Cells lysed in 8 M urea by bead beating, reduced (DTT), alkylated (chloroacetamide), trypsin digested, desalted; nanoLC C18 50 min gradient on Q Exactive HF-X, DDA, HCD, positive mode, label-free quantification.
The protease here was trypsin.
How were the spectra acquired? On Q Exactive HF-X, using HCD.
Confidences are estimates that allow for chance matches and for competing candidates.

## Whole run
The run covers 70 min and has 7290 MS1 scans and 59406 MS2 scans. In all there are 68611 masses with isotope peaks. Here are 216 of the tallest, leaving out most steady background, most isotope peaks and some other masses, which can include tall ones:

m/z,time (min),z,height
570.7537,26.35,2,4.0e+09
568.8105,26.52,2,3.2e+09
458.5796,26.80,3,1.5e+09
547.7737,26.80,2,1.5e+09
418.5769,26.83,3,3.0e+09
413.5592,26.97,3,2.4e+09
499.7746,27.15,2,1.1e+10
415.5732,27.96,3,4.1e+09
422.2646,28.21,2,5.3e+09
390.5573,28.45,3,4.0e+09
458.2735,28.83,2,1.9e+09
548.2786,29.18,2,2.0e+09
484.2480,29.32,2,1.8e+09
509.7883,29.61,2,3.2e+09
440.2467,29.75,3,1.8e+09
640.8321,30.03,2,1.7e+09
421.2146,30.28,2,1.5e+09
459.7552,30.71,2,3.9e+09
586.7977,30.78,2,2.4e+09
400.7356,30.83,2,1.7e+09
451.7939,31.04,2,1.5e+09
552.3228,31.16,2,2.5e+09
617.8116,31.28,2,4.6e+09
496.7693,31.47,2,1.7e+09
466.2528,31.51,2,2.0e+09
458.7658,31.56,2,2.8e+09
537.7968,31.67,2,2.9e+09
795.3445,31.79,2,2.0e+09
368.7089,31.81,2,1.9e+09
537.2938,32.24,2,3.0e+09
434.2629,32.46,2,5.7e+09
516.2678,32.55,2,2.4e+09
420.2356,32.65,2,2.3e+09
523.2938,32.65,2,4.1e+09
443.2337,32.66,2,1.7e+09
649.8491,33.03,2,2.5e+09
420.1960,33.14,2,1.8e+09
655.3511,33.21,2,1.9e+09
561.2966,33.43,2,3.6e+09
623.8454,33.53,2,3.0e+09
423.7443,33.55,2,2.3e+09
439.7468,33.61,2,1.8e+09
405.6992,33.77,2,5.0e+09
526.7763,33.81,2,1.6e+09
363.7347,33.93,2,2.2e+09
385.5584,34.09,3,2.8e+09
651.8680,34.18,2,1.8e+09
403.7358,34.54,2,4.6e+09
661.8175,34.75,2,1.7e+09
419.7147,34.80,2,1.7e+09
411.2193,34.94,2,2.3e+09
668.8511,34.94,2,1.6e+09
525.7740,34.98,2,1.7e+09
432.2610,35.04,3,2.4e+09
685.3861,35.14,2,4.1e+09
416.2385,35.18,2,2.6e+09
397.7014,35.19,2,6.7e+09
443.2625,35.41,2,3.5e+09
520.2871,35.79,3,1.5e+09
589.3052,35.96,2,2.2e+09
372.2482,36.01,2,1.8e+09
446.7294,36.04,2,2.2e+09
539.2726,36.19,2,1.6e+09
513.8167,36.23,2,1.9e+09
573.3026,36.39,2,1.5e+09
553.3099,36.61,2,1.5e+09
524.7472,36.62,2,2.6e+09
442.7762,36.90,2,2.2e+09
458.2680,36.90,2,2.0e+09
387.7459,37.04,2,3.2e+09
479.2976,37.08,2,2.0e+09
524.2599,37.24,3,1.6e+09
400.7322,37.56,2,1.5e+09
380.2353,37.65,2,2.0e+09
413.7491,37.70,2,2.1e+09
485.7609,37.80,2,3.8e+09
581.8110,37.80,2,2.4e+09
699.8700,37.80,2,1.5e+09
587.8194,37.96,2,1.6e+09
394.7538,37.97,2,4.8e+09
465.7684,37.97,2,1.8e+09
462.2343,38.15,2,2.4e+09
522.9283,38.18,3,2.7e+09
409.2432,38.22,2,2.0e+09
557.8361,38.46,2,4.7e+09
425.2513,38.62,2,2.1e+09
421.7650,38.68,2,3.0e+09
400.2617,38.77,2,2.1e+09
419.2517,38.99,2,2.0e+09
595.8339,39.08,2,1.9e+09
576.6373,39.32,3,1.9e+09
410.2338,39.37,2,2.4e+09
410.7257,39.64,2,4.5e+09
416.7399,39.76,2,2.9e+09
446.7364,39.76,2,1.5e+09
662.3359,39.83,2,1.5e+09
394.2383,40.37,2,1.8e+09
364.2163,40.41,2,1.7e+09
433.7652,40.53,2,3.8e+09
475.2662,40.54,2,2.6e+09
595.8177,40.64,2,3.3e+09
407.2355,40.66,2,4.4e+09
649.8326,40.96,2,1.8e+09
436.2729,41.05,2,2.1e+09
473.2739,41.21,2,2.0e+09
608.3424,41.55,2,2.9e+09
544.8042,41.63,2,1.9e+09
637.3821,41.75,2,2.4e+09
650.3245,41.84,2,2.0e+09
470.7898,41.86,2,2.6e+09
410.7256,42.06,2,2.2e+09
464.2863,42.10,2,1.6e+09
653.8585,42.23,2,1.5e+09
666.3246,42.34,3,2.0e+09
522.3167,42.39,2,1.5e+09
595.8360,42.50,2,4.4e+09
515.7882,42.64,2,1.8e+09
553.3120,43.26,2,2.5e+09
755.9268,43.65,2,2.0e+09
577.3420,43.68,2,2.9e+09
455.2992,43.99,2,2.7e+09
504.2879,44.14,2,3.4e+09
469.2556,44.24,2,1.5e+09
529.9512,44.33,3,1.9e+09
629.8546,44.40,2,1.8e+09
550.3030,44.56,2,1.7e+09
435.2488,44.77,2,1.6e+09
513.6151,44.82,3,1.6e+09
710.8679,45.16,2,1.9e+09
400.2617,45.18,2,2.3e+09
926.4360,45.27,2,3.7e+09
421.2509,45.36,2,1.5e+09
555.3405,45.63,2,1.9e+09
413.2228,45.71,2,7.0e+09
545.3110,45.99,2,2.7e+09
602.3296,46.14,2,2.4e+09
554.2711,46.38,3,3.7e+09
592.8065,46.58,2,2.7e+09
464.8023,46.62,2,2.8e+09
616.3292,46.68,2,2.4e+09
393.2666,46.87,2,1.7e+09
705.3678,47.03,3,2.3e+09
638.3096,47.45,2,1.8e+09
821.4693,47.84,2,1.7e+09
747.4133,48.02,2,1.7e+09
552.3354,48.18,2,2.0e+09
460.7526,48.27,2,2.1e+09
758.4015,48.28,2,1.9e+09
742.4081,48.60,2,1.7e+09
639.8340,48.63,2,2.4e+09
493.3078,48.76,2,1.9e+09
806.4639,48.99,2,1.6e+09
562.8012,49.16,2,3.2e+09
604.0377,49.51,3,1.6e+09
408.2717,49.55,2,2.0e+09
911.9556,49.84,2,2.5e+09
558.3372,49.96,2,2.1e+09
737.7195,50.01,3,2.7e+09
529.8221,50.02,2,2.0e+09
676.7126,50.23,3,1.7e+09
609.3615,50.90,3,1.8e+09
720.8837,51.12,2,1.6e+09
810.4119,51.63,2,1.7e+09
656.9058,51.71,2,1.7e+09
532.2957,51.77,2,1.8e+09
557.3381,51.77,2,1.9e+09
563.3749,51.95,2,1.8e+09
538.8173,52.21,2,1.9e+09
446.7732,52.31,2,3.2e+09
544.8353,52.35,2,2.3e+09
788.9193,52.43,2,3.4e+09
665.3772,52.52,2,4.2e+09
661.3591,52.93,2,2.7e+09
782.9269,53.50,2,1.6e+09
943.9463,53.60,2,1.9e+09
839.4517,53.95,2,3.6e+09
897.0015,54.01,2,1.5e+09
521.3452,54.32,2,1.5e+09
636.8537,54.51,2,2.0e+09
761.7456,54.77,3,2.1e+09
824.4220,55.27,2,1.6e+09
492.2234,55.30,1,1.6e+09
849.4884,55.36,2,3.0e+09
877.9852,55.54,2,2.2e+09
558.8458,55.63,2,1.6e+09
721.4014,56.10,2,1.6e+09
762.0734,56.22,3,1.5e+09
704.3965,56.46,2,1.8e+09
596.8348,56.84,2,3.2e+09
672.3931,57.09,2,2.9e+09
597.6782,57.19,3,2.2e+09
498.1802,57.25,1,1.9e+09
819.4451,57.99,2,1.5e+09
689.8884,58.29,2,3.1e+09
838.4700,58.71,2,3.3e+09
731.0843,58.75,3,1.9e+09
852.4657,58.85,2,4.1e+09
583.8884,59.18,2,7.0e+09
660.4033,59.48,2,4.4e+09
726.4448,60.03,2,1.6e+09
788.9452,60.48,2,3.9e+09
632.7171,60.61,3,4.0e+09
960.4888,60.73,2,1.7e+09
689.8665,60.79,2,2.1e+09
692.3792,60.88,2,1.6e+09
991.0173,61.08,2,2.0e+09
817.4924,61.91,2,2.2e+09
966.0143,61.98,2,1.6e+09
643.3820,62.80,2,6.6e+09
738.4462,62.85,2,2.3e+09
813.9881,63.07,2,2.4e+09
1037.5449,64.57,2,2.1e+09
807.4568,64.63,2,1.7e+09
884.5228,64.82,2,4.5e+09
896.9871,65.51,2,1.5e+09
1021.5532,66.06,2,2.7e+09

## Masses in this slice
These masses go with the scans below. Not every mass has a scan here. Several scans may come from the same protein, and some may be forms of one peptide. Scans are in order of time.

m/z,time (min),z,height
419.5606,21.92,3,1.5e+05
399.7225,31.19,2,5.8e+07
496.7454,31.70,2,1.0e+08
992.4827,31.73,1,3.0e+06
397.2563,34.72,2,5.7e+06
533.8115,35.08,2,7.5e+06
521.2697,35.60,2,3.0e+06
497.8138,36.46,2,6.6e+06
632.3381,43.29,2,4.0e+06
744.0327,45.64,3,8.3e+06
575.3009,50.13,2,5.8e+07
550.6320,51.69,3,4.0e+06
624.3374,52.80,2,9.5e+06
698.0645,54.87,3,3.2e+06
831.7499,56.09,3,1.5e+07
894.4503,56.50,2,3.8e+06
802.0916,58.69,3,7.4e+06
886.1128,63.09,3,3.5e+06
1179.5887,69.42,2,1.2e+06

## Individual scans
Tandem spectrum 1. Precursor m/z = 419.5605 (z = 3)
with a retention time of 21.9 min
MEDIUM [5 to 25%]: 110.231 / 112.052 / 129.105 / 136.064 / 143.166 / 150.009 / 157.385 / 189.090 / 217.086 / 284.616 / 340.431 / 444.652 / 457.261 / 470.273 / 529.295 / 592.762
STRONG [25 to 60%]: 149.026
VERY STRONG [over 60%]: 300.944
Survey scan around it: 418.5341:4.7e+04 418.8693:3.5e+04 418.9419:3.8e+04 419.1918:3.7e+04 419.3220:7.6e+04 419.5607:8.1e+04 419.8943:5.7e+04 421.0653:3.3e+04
Labelled peaks: none
Top candidate: unknown

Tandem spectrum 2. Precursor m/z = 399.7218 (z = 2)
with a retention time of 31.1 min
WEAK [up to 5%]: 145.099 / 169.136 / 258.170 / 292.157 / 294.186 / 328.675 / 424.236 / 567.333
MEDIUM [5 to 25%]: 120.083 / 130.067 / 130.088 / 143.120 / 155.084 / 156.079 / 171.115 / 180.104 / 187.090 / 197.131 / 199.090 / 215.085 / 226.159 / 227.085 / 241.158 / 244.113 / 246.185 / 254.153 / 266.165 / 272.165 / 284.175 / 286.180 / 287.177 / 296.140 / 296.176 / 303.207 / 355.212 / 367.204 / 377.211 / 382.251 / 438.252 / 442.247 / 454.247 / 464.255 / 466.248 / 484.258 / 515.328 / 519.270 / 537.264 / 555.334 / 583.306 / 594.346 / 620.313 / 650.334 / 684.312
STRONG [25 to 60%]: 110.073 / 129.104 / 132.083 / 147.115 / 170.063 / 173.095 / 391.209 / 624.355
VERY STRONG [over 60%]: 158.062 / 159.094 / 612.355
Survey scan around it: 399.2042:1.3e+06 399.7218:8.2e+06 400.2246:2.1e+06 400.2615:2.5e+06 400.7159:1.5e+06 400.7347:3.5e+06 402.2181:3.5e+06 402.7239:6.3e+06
Labelled peaks:
ion	m/z
immonium H	110.073
y1-18	129.104
y1-17	130.088
y1	147.115
immonium W	159.094
b2	244.113
internal ISA-18	254.153
y2-18	266.165
internal ISA	272.165
y2	284.175
internal SAH	296.140
y3	355.212
parent-17^2+	391.209
y4-18	424.236
y4	442.247
y5	555.334
y6-18	594.346
y6	612.355
Top candidate: WGISAHK
Conf.: 0.99
Other candidates: n/a

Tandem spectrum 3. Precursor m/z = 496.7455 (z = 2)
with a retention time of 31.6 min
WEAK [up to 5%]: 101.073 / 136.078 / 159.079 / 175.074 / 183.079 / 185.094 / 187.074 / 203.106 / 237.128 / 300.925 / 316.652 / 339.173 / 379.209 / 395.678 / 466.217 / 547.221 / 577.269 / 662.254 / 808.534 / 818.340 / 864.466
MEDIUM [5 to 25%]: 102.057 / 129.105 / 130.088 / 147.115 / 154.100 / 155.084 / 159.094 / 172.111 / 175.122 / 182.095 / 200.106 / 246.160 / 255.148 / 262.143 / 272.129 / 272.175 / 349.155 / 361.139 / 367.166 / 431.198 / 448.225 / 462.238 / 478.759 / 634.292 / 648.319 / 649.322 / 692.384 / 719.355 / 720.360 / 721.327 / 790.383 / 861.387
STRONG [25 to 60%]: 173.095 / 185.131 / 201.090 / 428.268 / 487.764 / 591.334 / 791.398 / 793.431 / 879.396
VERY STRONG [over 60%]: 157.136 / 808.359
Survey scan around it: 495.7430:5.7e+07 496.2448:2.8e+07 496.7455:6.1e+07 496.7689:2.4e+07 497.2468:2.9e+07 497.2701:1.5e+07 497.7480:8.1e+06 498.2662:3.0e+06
Labelled peaks:
ion	m/z
immonium E	102.057
y1-18	129.105
y1-17	130.088
y1	147.115
a2	157.136
internal AS	159.079
immonium W	159.094
internal SS	175.074
b2	185.131
internal GE	187.074
y2	262.143
internal SSGE	361.139
y7-18^2+	395.678
y3-17	431.198
y3	448.225
y4	577.269
y5	634.292
y6	721.327
y7	808.359
y8-18	861.387
y8	879.396
Top candidate: LASSGEWDK
Conf.: 0.99
Other candidates: n/a
Another precursor seems to contribute: QATTYGVPR [z=2] - y1 175.122, b2 200.106, y2 272.175, y4 428.268, y5 591.334, y6 692.384, y7 793.431, y8 864.466

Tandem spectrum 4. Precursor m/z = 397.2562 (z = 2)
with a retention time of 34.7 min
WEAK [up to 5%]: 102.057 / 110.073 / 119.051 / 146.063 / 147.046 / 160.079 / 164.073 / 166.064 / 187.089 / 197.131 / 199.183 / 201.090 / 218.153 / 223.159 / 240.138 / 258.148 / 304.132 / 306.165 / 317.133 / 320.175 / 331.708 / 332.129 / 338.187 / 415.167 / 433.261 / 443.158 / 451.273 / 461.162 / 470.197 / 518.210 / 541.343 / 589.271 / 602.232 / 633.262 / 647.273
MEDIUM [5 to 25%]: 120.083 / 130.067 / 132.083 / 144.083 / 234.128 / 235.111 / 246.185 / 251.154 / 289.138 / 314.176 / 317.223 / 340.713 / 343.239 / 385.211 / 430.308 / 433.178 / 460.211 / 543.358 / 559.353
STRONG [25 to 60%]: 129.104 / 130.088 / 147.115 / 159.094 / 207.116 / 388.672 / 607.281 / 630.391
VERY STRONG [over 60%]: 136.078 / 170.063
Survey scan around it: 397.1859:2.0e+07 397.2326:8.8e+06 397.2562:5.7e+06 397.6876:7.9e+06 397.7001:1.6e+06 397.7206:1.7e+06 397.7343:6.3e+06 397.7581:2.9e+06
Labelled peaks:
ion	m/z
immonium H	110.073
y1-18	129.104
y1-17	130.088
y1	147.115
a2	223.159
y2	246.185
b2	251.154
b3-18	320.175
y6-18^2+	331.708
b3	338.187
y6^2+	340.713
y3	343.239
b4-18	433.261
b4	451.273
y5	543.358
Top candidate: LHSIPVK
Conf.: 0.99
Other candidates: n/a

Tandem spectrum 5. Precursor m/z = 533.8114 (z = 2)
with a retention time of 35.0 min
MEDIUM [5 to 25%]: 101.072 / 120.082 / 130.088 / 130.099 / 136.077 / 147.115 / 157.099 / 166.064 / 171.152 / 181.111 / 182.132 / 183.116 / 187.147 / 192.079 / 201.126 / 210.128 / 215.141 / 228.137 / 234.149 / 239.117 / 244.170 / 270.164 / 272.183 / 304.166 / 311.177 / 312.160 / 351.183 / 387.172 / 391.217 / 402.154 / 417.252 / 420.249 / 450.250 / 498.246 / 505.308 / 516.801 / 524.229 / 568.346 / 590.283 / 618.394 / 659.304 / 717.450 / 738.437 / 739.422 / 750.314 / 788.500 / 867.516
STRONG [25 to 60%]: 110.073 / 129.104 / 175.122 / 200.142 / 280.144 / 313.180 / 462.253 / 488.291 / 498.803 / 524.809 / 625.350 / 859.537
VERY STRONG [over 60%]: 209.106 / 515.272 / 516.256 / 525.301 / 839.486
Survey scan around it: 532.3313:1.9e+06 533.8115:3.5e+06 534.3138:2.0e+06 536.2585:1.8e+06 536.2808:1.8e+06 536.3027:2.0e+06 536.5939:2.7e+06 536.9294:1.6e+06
Labelled peaks:
ion	m/z
a1	101.072
immonium H	110.073
y1	175.122
a2	200.142
b2-18	210.128
b2	228.137
y2	304.166
b3-18	311.177
b3-17	312.160
y5^2+	313.180
y3	417.252
y7^2+	420.249
y4	488.291
parent-18^2+	524.809
parent-17^2+	525.301
y5	625.350
y6	738.437
y7	839.486
Top candidate: QVTIHALER
Conf.: 0.99
Other candidates: n/a

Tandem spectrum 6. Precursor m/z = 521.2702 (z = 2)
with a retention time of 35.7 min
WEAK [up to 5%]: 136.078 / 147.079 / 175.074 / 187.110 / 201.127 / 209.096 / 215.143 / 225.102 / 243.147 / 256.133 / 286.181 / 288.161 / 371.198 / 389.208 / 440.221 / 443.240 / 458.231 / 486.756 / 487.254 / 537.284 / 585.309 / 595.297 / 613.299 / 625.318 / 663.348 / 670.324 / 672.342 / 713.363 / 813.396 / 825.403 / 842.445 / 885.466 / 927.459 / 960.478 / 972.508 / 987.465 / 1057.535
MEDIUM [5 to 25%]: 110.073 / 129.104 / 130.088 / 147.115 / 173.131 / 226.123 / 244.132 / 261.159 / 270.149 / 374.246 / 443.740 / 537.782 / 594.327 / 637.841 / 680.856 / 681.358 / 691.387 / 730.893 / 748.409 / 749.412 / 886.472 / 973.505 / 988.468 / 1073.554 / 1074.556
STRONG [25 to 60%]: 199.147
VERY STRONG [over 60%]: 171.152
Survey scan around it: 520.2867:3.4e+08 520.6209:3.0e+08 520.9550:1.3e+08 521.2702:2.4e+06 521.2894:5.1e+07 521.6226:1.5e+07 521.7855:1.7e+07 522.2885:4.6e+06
Labelled peaks: none
Top candidate: unknown

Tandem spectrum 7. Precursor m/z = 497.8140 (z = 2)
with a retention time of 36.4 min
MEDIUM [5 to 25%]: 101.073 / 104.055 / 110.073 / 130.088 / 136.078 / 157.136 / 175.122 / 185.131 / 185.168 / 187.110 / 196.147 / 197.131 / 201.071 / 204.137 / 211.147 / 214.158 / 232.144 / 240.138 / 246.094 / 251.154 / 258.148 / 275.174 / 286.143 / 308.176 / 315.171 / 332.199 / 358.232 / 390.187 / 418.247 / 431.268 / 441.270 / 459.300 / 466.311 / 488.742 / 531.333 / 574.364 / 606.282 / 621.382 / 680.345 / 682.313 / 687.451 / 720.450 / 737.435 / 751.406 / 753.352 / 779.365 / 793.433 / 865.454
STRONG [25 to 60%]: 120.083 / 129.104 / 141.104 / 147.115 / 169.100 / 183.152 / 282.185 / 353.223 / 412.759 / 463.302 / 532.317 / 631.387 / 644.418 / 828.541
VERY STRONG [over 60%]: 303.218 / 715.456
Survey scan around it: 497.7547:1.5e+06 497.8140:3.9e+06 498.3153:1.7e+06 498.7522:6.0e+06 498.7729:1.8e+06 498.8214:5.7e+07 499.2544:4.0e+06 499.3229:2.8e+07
Labelled peaks:
ion	m/z
immonium Q	101.073
immonium H	110.073
y1-18	129.104
y1-17	130.088
y1	147.115
y2-17	258.148
y2	275.174
b3	308.176
y7^2+	412.759
y8^2+	441.270
y5	574.364
b6	621.382
y6	687.451
b7	720.450
Top candidate: LGHLSLVQK
Conf.: 0.99
Other candidates: n/a

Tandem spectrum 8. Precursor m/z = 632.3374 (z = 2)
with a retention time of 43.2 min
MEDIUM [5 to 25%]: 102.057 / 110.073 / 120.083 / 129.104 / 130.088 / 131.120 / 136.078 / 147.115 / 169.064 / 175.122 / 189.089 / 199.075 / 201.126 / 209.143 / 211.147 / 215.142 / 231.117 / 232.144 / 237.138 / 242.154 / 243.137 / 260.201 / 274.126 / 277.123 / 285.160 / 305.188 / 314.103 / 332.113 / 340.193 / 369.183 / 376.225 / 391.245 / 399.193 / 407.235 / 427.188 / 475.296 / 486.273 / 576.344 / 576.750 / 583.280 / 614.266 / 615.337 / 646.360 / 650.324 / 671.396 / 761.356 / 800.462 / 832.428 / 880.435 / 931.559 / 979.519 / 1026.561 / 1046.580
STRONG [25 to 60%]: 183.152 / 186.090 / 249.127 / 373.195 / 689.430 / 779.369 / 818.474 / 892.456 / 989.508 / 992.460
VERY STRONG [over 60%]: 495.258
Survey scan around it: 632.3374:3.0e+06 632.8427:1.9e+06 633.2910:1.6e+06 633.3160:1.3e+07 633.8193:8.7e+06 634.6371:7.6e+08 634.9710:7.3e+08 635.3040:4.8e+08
Labelled peaks:
ion	m/z
a1	102.057
y1-18	129.104
y1-17	130.088
y1	147.115
a2	189.089
b2-18	199.075
y3	305.188
b3-18	314.103
b3	332.113
y4	376.225
b4-18	427.188
y5	475.296
y6	576.344
y7	689.430
y8-18	800.462
y8	818.474
y9	931.559
y10	1046.580
Top candidate: ESDIELTVAGTK selected as M+1
Conf.: 0.90
Other candidates: n/a

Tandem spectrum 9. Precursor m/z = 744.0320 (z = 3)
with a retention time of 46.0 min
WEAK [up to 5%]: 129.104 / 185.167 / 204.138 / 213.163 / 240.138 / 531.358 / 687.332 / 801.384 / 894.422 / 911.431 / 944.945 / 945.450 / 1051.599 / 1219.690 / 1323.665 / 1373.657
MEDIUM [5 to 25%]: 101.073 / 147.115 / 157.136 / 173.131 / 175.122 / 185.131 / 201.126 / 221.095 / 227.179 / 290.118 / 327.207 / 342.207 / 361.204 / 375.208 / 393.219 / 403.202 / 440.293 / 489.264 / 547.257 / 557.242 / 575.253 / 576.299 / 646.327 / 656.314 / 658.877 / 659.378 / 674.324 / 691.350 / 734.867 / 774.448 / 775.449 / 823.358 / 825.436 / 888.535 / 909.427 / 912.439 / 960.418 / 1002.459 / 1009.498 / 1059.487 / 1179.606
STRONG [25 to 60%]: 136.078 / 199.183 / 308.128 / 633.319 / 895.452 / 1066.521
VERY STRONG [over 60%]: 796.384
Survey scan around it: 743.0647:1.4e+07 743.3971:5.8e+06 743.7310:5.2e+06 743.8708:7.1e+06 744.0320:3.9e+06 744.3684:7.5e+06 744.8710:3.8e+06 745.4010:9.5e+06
Labelled peaks:
ion	m/z
immonium Q	101.073
y1-18	129.104
immonium Y	136.078
y1	147.115
a2	199.183
y2	204.138
b2	227.179
internal VQV	327.207
b3	342.207
y12^2+	687.332
y13-18^2+	734.867
y14^2+	801.384
y7	823.358
y16^2+	909.427
y17^2+	944.945
y17^2+ M+1	945.450
y8	960.418
y18^2+	1002.459
y9	1059.487
y12	1373.657
Top candidate: ILDASEDLSVQVHPDDEYGK
Conf.: 0.99
Other candidates: n/a

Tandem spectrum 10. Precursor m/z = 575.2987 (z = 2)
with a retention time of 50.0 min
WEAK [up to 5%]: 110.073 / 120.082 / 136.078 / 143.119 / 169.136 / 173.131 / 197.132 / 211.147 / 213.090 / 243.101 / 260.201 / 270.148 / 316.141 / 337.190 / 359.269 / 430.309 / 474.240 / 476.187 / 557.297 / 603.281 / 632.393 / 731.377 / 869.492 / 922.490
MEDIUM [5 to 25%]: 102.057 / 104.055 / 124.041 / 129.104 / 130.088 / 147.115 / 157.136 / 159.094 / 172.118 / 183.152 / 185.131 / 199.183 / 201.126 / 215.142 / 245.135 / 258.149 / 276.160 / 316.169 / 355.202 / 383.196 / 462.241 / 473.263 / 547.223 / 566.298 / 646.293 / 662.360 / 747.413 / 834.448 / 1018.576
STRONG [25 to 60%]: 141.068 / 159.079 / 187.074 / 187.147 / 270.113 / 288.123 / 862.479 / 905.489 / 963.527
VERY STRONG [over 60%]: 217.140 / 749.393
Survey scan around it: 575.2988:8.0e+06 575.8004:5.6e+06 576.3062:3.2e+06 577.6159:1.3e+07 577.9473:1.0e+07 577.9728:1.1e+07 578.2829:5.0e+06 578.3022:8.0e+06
Labelled peaks:
ion	m/z
immonium E	102.057
y1-18	129.104
y1-17	130.088
y1	147.115
a2	159.079
immonium W	159.094
internal LS-28	173.131
b2	187.074
internal TL-28	187.147
internal TL-18	197.132
internal LS	201.126
internal TL	215.142
y2-18	258.149
b3-18	270.113
y2	276.160
b3	288.123
b4-18	383.196
y3	462.241
y8-18^2+	473.263
internal SSLW	474.240
parent-18^2+	566.298
y5	662.360
y6-18	731.377
y6	749.393
y7	862.479
y8	963.527
Top candidate: GETLSSLWEK
Conf.: 0.90
Other candidates: n/a

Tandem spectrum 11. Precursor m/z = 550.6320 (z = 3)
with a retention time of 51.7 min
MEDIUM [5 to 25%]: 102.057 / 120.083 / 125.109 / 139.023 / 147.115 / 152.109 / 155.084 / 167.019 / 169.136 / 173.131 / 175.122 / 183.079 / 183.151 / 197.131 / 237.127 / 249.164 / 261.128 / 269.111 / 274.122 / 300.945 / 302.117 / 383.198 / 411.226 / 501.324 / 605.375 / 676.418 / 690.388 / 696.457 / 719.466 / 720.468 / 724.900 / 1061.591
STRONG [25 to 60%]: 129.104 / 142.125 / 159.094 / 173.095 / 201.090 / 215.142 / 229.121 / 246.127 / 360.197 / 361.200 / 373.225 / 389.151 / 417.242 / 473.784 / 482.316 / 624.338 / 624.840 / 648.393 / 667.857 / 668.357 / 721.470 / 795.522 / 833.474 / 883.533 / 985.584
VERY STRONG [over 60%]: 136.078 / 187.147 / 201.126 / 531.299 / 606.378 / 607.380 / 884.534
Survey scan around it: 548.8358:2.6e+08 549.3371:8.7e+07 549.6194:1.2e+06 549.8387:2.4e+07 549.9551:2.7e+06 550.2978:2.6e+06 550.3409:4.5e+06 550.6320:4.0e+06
Labelled peaks:
ion	m/z
a1	102.057
immonium F	120.083
immonium W	159.094
a2	173.095
y1	175.122
b2-18	183.079
b2	201.090
y3	373.225
b4-18	383.198
internal SWD	389.151
y7^2+	417.242
y8^2+	473.784
y4	501.324
y9^2+	531.299
y10^2+	624.338
y10^2+ M+1	624.840
y5	648.393
y11^2+	667.857
y11^2+ M+1	668.357
y7	833.474
y9	1061.591
Top candidate: EALSWDIGQFKPTR selected as M+2
Conf.: 0.99
Other candidates: n/a

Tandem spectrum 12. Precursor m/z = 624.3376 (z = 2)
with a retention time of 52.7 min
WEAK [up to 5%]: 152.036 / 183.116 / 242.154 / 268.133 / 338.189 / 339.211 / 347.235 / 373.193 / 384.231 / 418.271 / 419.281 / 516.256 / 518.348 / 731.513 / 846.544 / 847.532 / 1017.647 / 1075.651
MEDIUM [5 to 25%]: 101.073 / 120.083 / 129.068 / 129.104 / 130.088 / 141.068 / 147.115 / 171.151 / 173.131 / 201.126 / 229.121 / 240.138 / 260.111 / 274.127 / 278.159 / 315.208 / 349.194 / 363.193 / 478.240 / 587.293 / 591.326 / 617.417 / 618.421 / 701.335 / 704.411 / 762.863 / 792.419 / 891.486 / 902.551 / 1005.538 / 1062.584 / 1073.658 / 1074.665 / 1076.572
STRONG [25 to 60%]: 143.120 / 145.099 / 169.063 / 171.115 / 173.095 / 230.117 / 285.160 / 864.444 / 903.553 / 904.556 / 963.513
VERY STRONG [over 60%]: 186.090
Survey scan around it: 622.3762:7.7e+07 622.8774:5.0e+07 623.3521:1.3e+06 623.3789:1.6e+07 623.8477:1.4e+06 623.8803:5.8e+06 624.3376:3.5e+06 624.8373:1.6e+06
Labelled peaks:
ion	m/z
immonium Q	101.073
y1-18	129.104
y1-17	130.088
y1	147.115
b2-17	169.063
b2	186.090
b3-17	268.133
y2	278.159
b3	285.160
y3	349.194
internal VC(cam)I	373.193
b4	384.231
y4	478.240
internal C(cam)IIE	516.256
y5	591.326
y6	704.411
y7	864.444
y8	963.513
y9	1062.584
Top candidate: GQVVC(cam)IIEAMK
Conf.: 0.99
Other candidates: n/a

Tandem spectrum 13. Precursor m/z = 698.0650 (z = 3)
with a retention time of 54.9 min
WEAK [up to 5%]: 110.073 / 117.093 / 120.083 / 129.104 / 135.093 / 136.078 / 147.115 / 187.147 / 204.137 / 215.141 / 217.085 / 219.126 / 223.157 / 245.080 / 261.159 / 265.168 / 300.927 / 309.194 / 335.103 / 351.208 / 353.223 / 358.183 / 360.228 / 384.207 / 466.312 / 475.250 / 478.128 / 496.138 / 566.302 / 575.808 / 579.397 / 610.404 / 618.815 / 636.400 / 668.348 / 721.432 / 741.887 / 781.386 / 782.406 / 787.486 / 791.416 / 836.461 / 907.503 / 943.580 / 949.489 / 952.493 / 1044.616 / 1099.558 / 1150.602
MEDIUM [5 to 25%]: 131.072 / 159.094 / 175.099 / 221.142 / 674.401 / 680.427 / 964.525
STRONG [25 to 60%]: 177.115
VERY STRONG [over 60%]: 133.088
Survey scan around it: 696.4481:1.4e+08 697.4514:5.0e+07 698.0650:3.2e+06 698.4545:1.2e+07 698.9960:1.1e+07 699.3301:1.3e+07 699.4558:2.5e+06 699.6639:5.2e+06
Labelled peaks:
ion	m/z
immonium H	110.073
a2	129.104
y1	147.115
y2	204.137
b10^2+	475.250
b12-18^2+	566.302
y6-64	610.404
y6	674.401
y7	787.486
y9	943.580
b10	949.489
b20-18^2+	964.525
Top candidate: VGHTGTLDPAVTGVLPIM(ox)IGK
Conf.: 0.90
Other candidates: n/a

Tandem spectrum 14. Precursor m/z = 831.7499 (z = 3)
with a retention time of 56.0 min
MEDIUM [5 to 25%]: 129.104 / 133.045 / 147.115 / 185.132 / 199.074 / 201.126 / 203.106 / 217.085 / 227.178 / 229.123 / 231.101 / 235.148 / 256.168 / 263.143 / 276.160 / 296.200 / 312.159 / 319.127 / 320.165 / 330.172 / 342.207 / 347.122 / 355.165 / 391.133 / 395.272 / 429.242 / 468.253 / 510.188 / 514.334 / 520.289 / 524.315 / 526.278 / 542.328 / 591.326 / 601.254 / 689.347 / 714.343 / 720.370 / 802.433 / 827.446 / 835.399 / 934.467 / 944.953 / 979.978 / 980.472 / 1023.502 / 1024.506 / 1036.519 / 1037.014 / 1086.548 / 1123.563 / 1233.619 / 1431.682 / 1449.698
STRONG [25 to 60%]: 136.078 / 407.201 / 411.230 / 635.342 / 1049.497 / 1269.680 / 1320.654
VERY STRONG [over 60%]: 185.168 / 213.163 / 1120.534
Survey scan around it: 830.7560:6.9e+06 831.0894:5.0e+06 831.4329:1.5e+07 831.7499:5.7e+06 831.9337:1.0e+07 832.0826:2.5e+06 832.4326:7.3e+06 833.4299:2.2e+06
Labelled peaks:
ion	m/z
y1-18	129.104
immonium C(cam)	133.045
immonium Y	136.078
y1	147.115
y2-17	201.126
a2	203.106
b2	231.101
b3	391.133
y5	526.278
y12^2+	635.342
y6	689.347
y7	802.433
y16^2+	827.446
y12	1269.680
Top candidate: TEC(cam)WYVIAAEPGAEIIYGHNAK selected as M+1
Conf.: 0.90
Other candidates: n/a

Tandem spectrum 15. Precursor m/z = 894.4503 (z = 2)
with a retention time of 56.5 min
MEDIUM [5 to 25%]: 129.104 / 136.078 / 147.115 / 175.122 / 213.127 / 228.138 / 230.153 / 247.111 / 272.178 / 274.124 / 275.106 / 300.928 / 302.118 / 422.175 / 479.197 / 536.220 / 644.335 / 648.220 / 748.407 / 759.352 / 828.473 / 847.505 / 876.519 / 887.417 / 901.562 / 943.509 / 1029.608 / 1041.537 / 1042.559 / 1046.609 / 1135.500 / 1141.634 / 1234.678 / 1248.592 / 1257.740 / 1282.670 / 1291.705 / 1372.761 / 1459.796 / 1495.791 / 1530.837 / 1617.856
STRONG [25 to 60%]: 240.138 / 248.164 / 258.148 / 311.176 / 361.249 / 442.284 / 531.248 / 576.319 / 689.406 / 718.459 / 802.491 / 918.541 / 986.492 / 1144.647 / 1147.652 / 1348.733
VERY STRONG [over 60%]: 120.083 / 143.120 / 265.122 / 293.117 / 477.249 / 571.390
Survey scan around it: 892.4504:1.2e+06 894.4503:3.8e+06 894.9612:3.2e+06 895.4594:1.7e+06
Labelled peaks:
ion	m/z
immonium F	120.083
y1-18	129.104
immonium Y	136.078
y1	147.115
y2-18	230.153
y2	248.164
a2	265.122
b2-18	275.106
b2	293.117
y3	361.249
b3-18	422.175
b4-18	479.197
b5-18	536.220
y5	571.390
y6	718.459
y14^2+	748.407
y7	847.505
y8	918.541
y9	1046.609
y10	1147.652
y11	1234.678
y12	1291.705
y13	1348.733
y14	1495.791
Top candidate: EYFGGSTQAEFPLLTK
Conf.: 0.90
Other candidates: n/a

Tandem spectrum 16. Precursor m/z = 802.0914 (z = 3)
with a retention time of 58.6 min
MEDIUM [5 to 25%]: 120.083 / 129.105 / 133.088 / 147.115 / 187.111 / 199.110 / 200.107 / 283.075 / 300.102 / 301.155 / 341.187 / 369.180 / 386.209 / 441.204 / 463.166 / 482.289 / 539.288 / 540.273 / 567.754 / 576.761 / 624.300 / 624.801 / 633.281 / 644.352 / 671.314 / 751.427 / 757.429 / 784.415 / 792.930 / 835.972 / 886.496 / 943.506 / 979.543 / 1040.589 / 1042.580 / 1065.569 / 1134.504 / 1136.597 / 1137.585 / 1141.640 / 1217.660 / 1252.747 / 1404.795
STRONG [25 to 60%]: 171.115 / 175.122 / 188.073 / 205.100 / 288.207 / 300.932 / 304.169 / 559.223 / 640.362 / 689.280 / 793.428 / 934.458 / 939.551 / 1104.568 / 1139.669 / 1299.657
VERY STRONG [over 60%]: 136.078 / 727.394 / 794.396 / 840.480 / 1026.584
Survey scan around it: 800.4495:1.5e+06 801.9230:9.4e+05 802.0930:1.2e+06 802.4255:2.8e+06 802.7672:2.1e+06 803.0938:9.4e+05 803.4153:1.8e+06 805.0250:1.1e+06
Labelled peaks:
ion	m/z
immonium Y	136.078
y1	175.122
b3	200.107
y2	288.207
b4	301.155
y4	482.289
b7	633.281
y6	640.362
y7	727.394
y16^2+	835.972
y8	840.480
y17^2+	886.496
y9	939.551
y10	1026.584
b12-18	1134.504
y11	1139.669
y12	1252.747
Top candidate: GAATM(ox)NATGPYTLISVISGTGHIR
Conf.: 0.99
Other candidates: n/a

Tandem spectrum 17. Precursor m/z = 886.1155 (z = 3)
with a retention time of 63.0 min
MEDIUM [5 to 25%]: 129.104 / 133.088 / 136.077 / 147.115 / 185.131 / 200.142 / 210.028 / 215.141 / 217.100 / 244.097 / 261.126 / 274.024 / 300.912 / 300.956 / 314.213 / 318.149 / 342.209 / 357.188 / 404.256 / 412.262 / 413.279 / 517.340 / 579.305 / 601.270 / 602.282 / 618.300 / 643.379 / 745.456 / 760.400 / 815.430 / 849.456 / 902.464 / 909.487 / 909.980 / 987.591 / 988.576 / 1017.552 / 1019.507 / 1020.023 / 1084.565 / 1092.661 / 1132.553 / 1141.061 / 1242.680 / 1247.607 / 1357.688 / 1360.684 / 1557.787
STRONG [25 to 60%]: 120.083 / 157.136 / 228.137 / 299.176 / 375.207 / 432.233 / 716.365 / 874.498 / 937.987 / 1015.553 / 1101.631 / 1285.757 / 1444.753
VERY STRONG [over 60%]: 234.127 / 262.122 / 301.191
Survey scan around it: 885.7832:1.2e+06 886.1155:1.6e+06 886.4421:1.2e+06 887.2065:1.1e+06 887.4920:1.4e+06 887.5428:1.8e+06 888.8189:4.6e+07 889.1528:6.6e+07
Labelled peaks:
ion	m/z
immonium F	120.083
y1-18	129.104
immonium Y	136.077
y1	147.115
internal LN-28	200.142
internal LN	228.137
a2	234.127
internal NE	244.097
internal PY	261.126
b2	262.122
y3	301.191
internal ILS	314.213
internal YGP	318.149
b3	375.207
internal ILSV	413.279
y4	432.233
y5	579.305
b5-17	601.270
b5	618.300
y6	716.365
y7	815.430
y8	902.464
y16^2+	909.487
y16^2+ M+1	909.980
y17^2+	937.987
y9	1015.553
y18^2+	1019.507
y20-17^2+	1132.553
y20^2+	1141.061
y11	1242.680
y13	1444.753
Top candidate: NFLNEYGPYLSDNILSVHFMPGK selected as M+1
Conf.: 0.99
Other candidates: n/a

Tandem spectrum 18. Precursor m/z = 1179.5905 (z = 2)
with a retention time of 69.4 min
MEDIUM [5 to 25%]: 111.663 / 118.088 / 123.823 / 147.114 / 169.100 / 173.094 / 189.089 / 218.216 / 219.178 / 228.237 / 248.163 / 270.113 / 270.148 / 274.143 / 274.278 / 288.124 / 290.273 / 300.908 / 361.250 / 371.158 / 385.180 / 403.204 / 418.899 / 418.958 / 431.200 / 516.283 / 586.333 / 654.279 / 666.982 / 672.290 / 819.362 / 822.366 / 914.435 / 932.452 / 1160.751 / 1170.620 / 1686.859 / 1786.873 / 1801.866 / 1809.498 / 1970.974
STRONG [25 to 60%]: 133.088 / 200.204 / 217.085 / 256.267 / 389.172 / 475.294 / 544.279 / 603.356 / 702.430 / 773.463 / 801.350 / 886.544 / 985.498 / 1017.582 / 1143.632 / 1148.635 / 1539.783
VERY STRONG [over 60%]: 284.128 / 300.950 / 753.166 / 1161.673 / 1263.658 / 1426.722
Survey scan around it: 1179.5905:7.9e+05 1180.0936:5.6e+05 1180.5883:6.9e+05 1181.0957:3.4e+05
Labelled peaks:
ion	m/z
y1	147.114
internal PA	169.100
b2	173.094
internal TD-28	189.089
internal TD	217.085
y2	248.163
b3-18	270.113
internal TPA	270.148
internal PAD	284.128
b3	288.124
y3	361.250
b4-18	371.158
b4	389.172
internal PADF	431.200
y4	475.294
internal PADFL	544.279
y5-17	586.333
y5	603.356
b7-18	654.279
b7	672.290
y6	702.430
y7	773.463
b8-18	801.350
b8	819.362
y8	886.544
b9-18	914.435
b9	932.452
y17^2+	985.498
y9	1017.582
y10	1148.635
y11	1263.658
y12	1426.722
y14	1686.859
Top candidate: ATDTPADFLYDMMLAVQNLTK
Conf.: 0.99
Other candidates: n/a

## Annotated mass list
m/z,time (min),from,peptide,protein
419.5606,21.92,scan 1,unknown,-
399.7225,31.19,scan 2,WGISAHK,manA
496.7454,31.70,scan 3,LASSGEWDK,manA
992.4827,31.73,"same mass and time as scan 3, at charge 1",LASSGEWDK,manA
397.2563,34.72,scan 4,LHSIPVK,manA
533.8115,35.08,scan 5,QVTIHALER,truB
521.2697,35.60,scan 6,unknown,-
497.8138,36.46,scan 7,LGHLSLVQK,Histidinol-phosphatase (A0A2X0QUR2)
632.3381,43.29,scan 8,ESDIELTVAGTK selected as M+1,pnp
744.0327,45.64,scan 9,ILDASEDLSVQVHPDDEYGK,manA
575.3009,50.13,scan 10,GETLSSLWEK,manA
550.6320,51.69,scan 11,EALSWDIGQFKPTR selected as M+2,Histidinol-phosphatase (A0A2X0QUR2)
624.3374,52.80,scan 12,GQVVC(cam)IIEAMK,accB
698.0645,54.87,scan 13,VGHTGTLDPAVTGVLPIM(ox)IGK,truB
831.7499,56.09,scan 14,TEC(cam)WYVIAAEPGAEIIYGHNAK selected as M+1,manA
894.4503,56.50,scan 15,EYFGGSTQAEFPLLTK,manA
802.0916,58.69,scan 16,GAATM(ox)NATGPYTLISVISGTGHIR,manA
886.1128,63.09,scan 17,NFLNEYGPYLSDNILSVHFMPGK selected as M+1,Histidinol-phosphatase (A0A2X0QUR2)
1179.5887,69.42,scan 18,ATDTPADFLYDMMLAVQNLTK,truB

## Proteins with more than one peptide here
- Scans 2, 3, 4, 9, 10, 14, 15 and 16: 8 peptides of Mannose-6-phosphate isomerase (manA, A0A1D2LZA3). These scans cover residues 38-44, 57-66, 69-104, 113-134, 142-150, 152-158 and 256-279 of its 320 residues.
- Scans 5, 13 and 18: 3 peptides of tRNA pseudouridine synthase B (truB, A0A2X0QRZ1). These scans cover residues 31-51, 144-152 and 221-241 of its 309 residues.
- Scans 7, 11 and 17: 3 peptides of Histidinol-phosphatase (BTBSAS_140021, A0A2X0QUR2). These scans cover residues 106-128 and 165-187 of its 277 residues.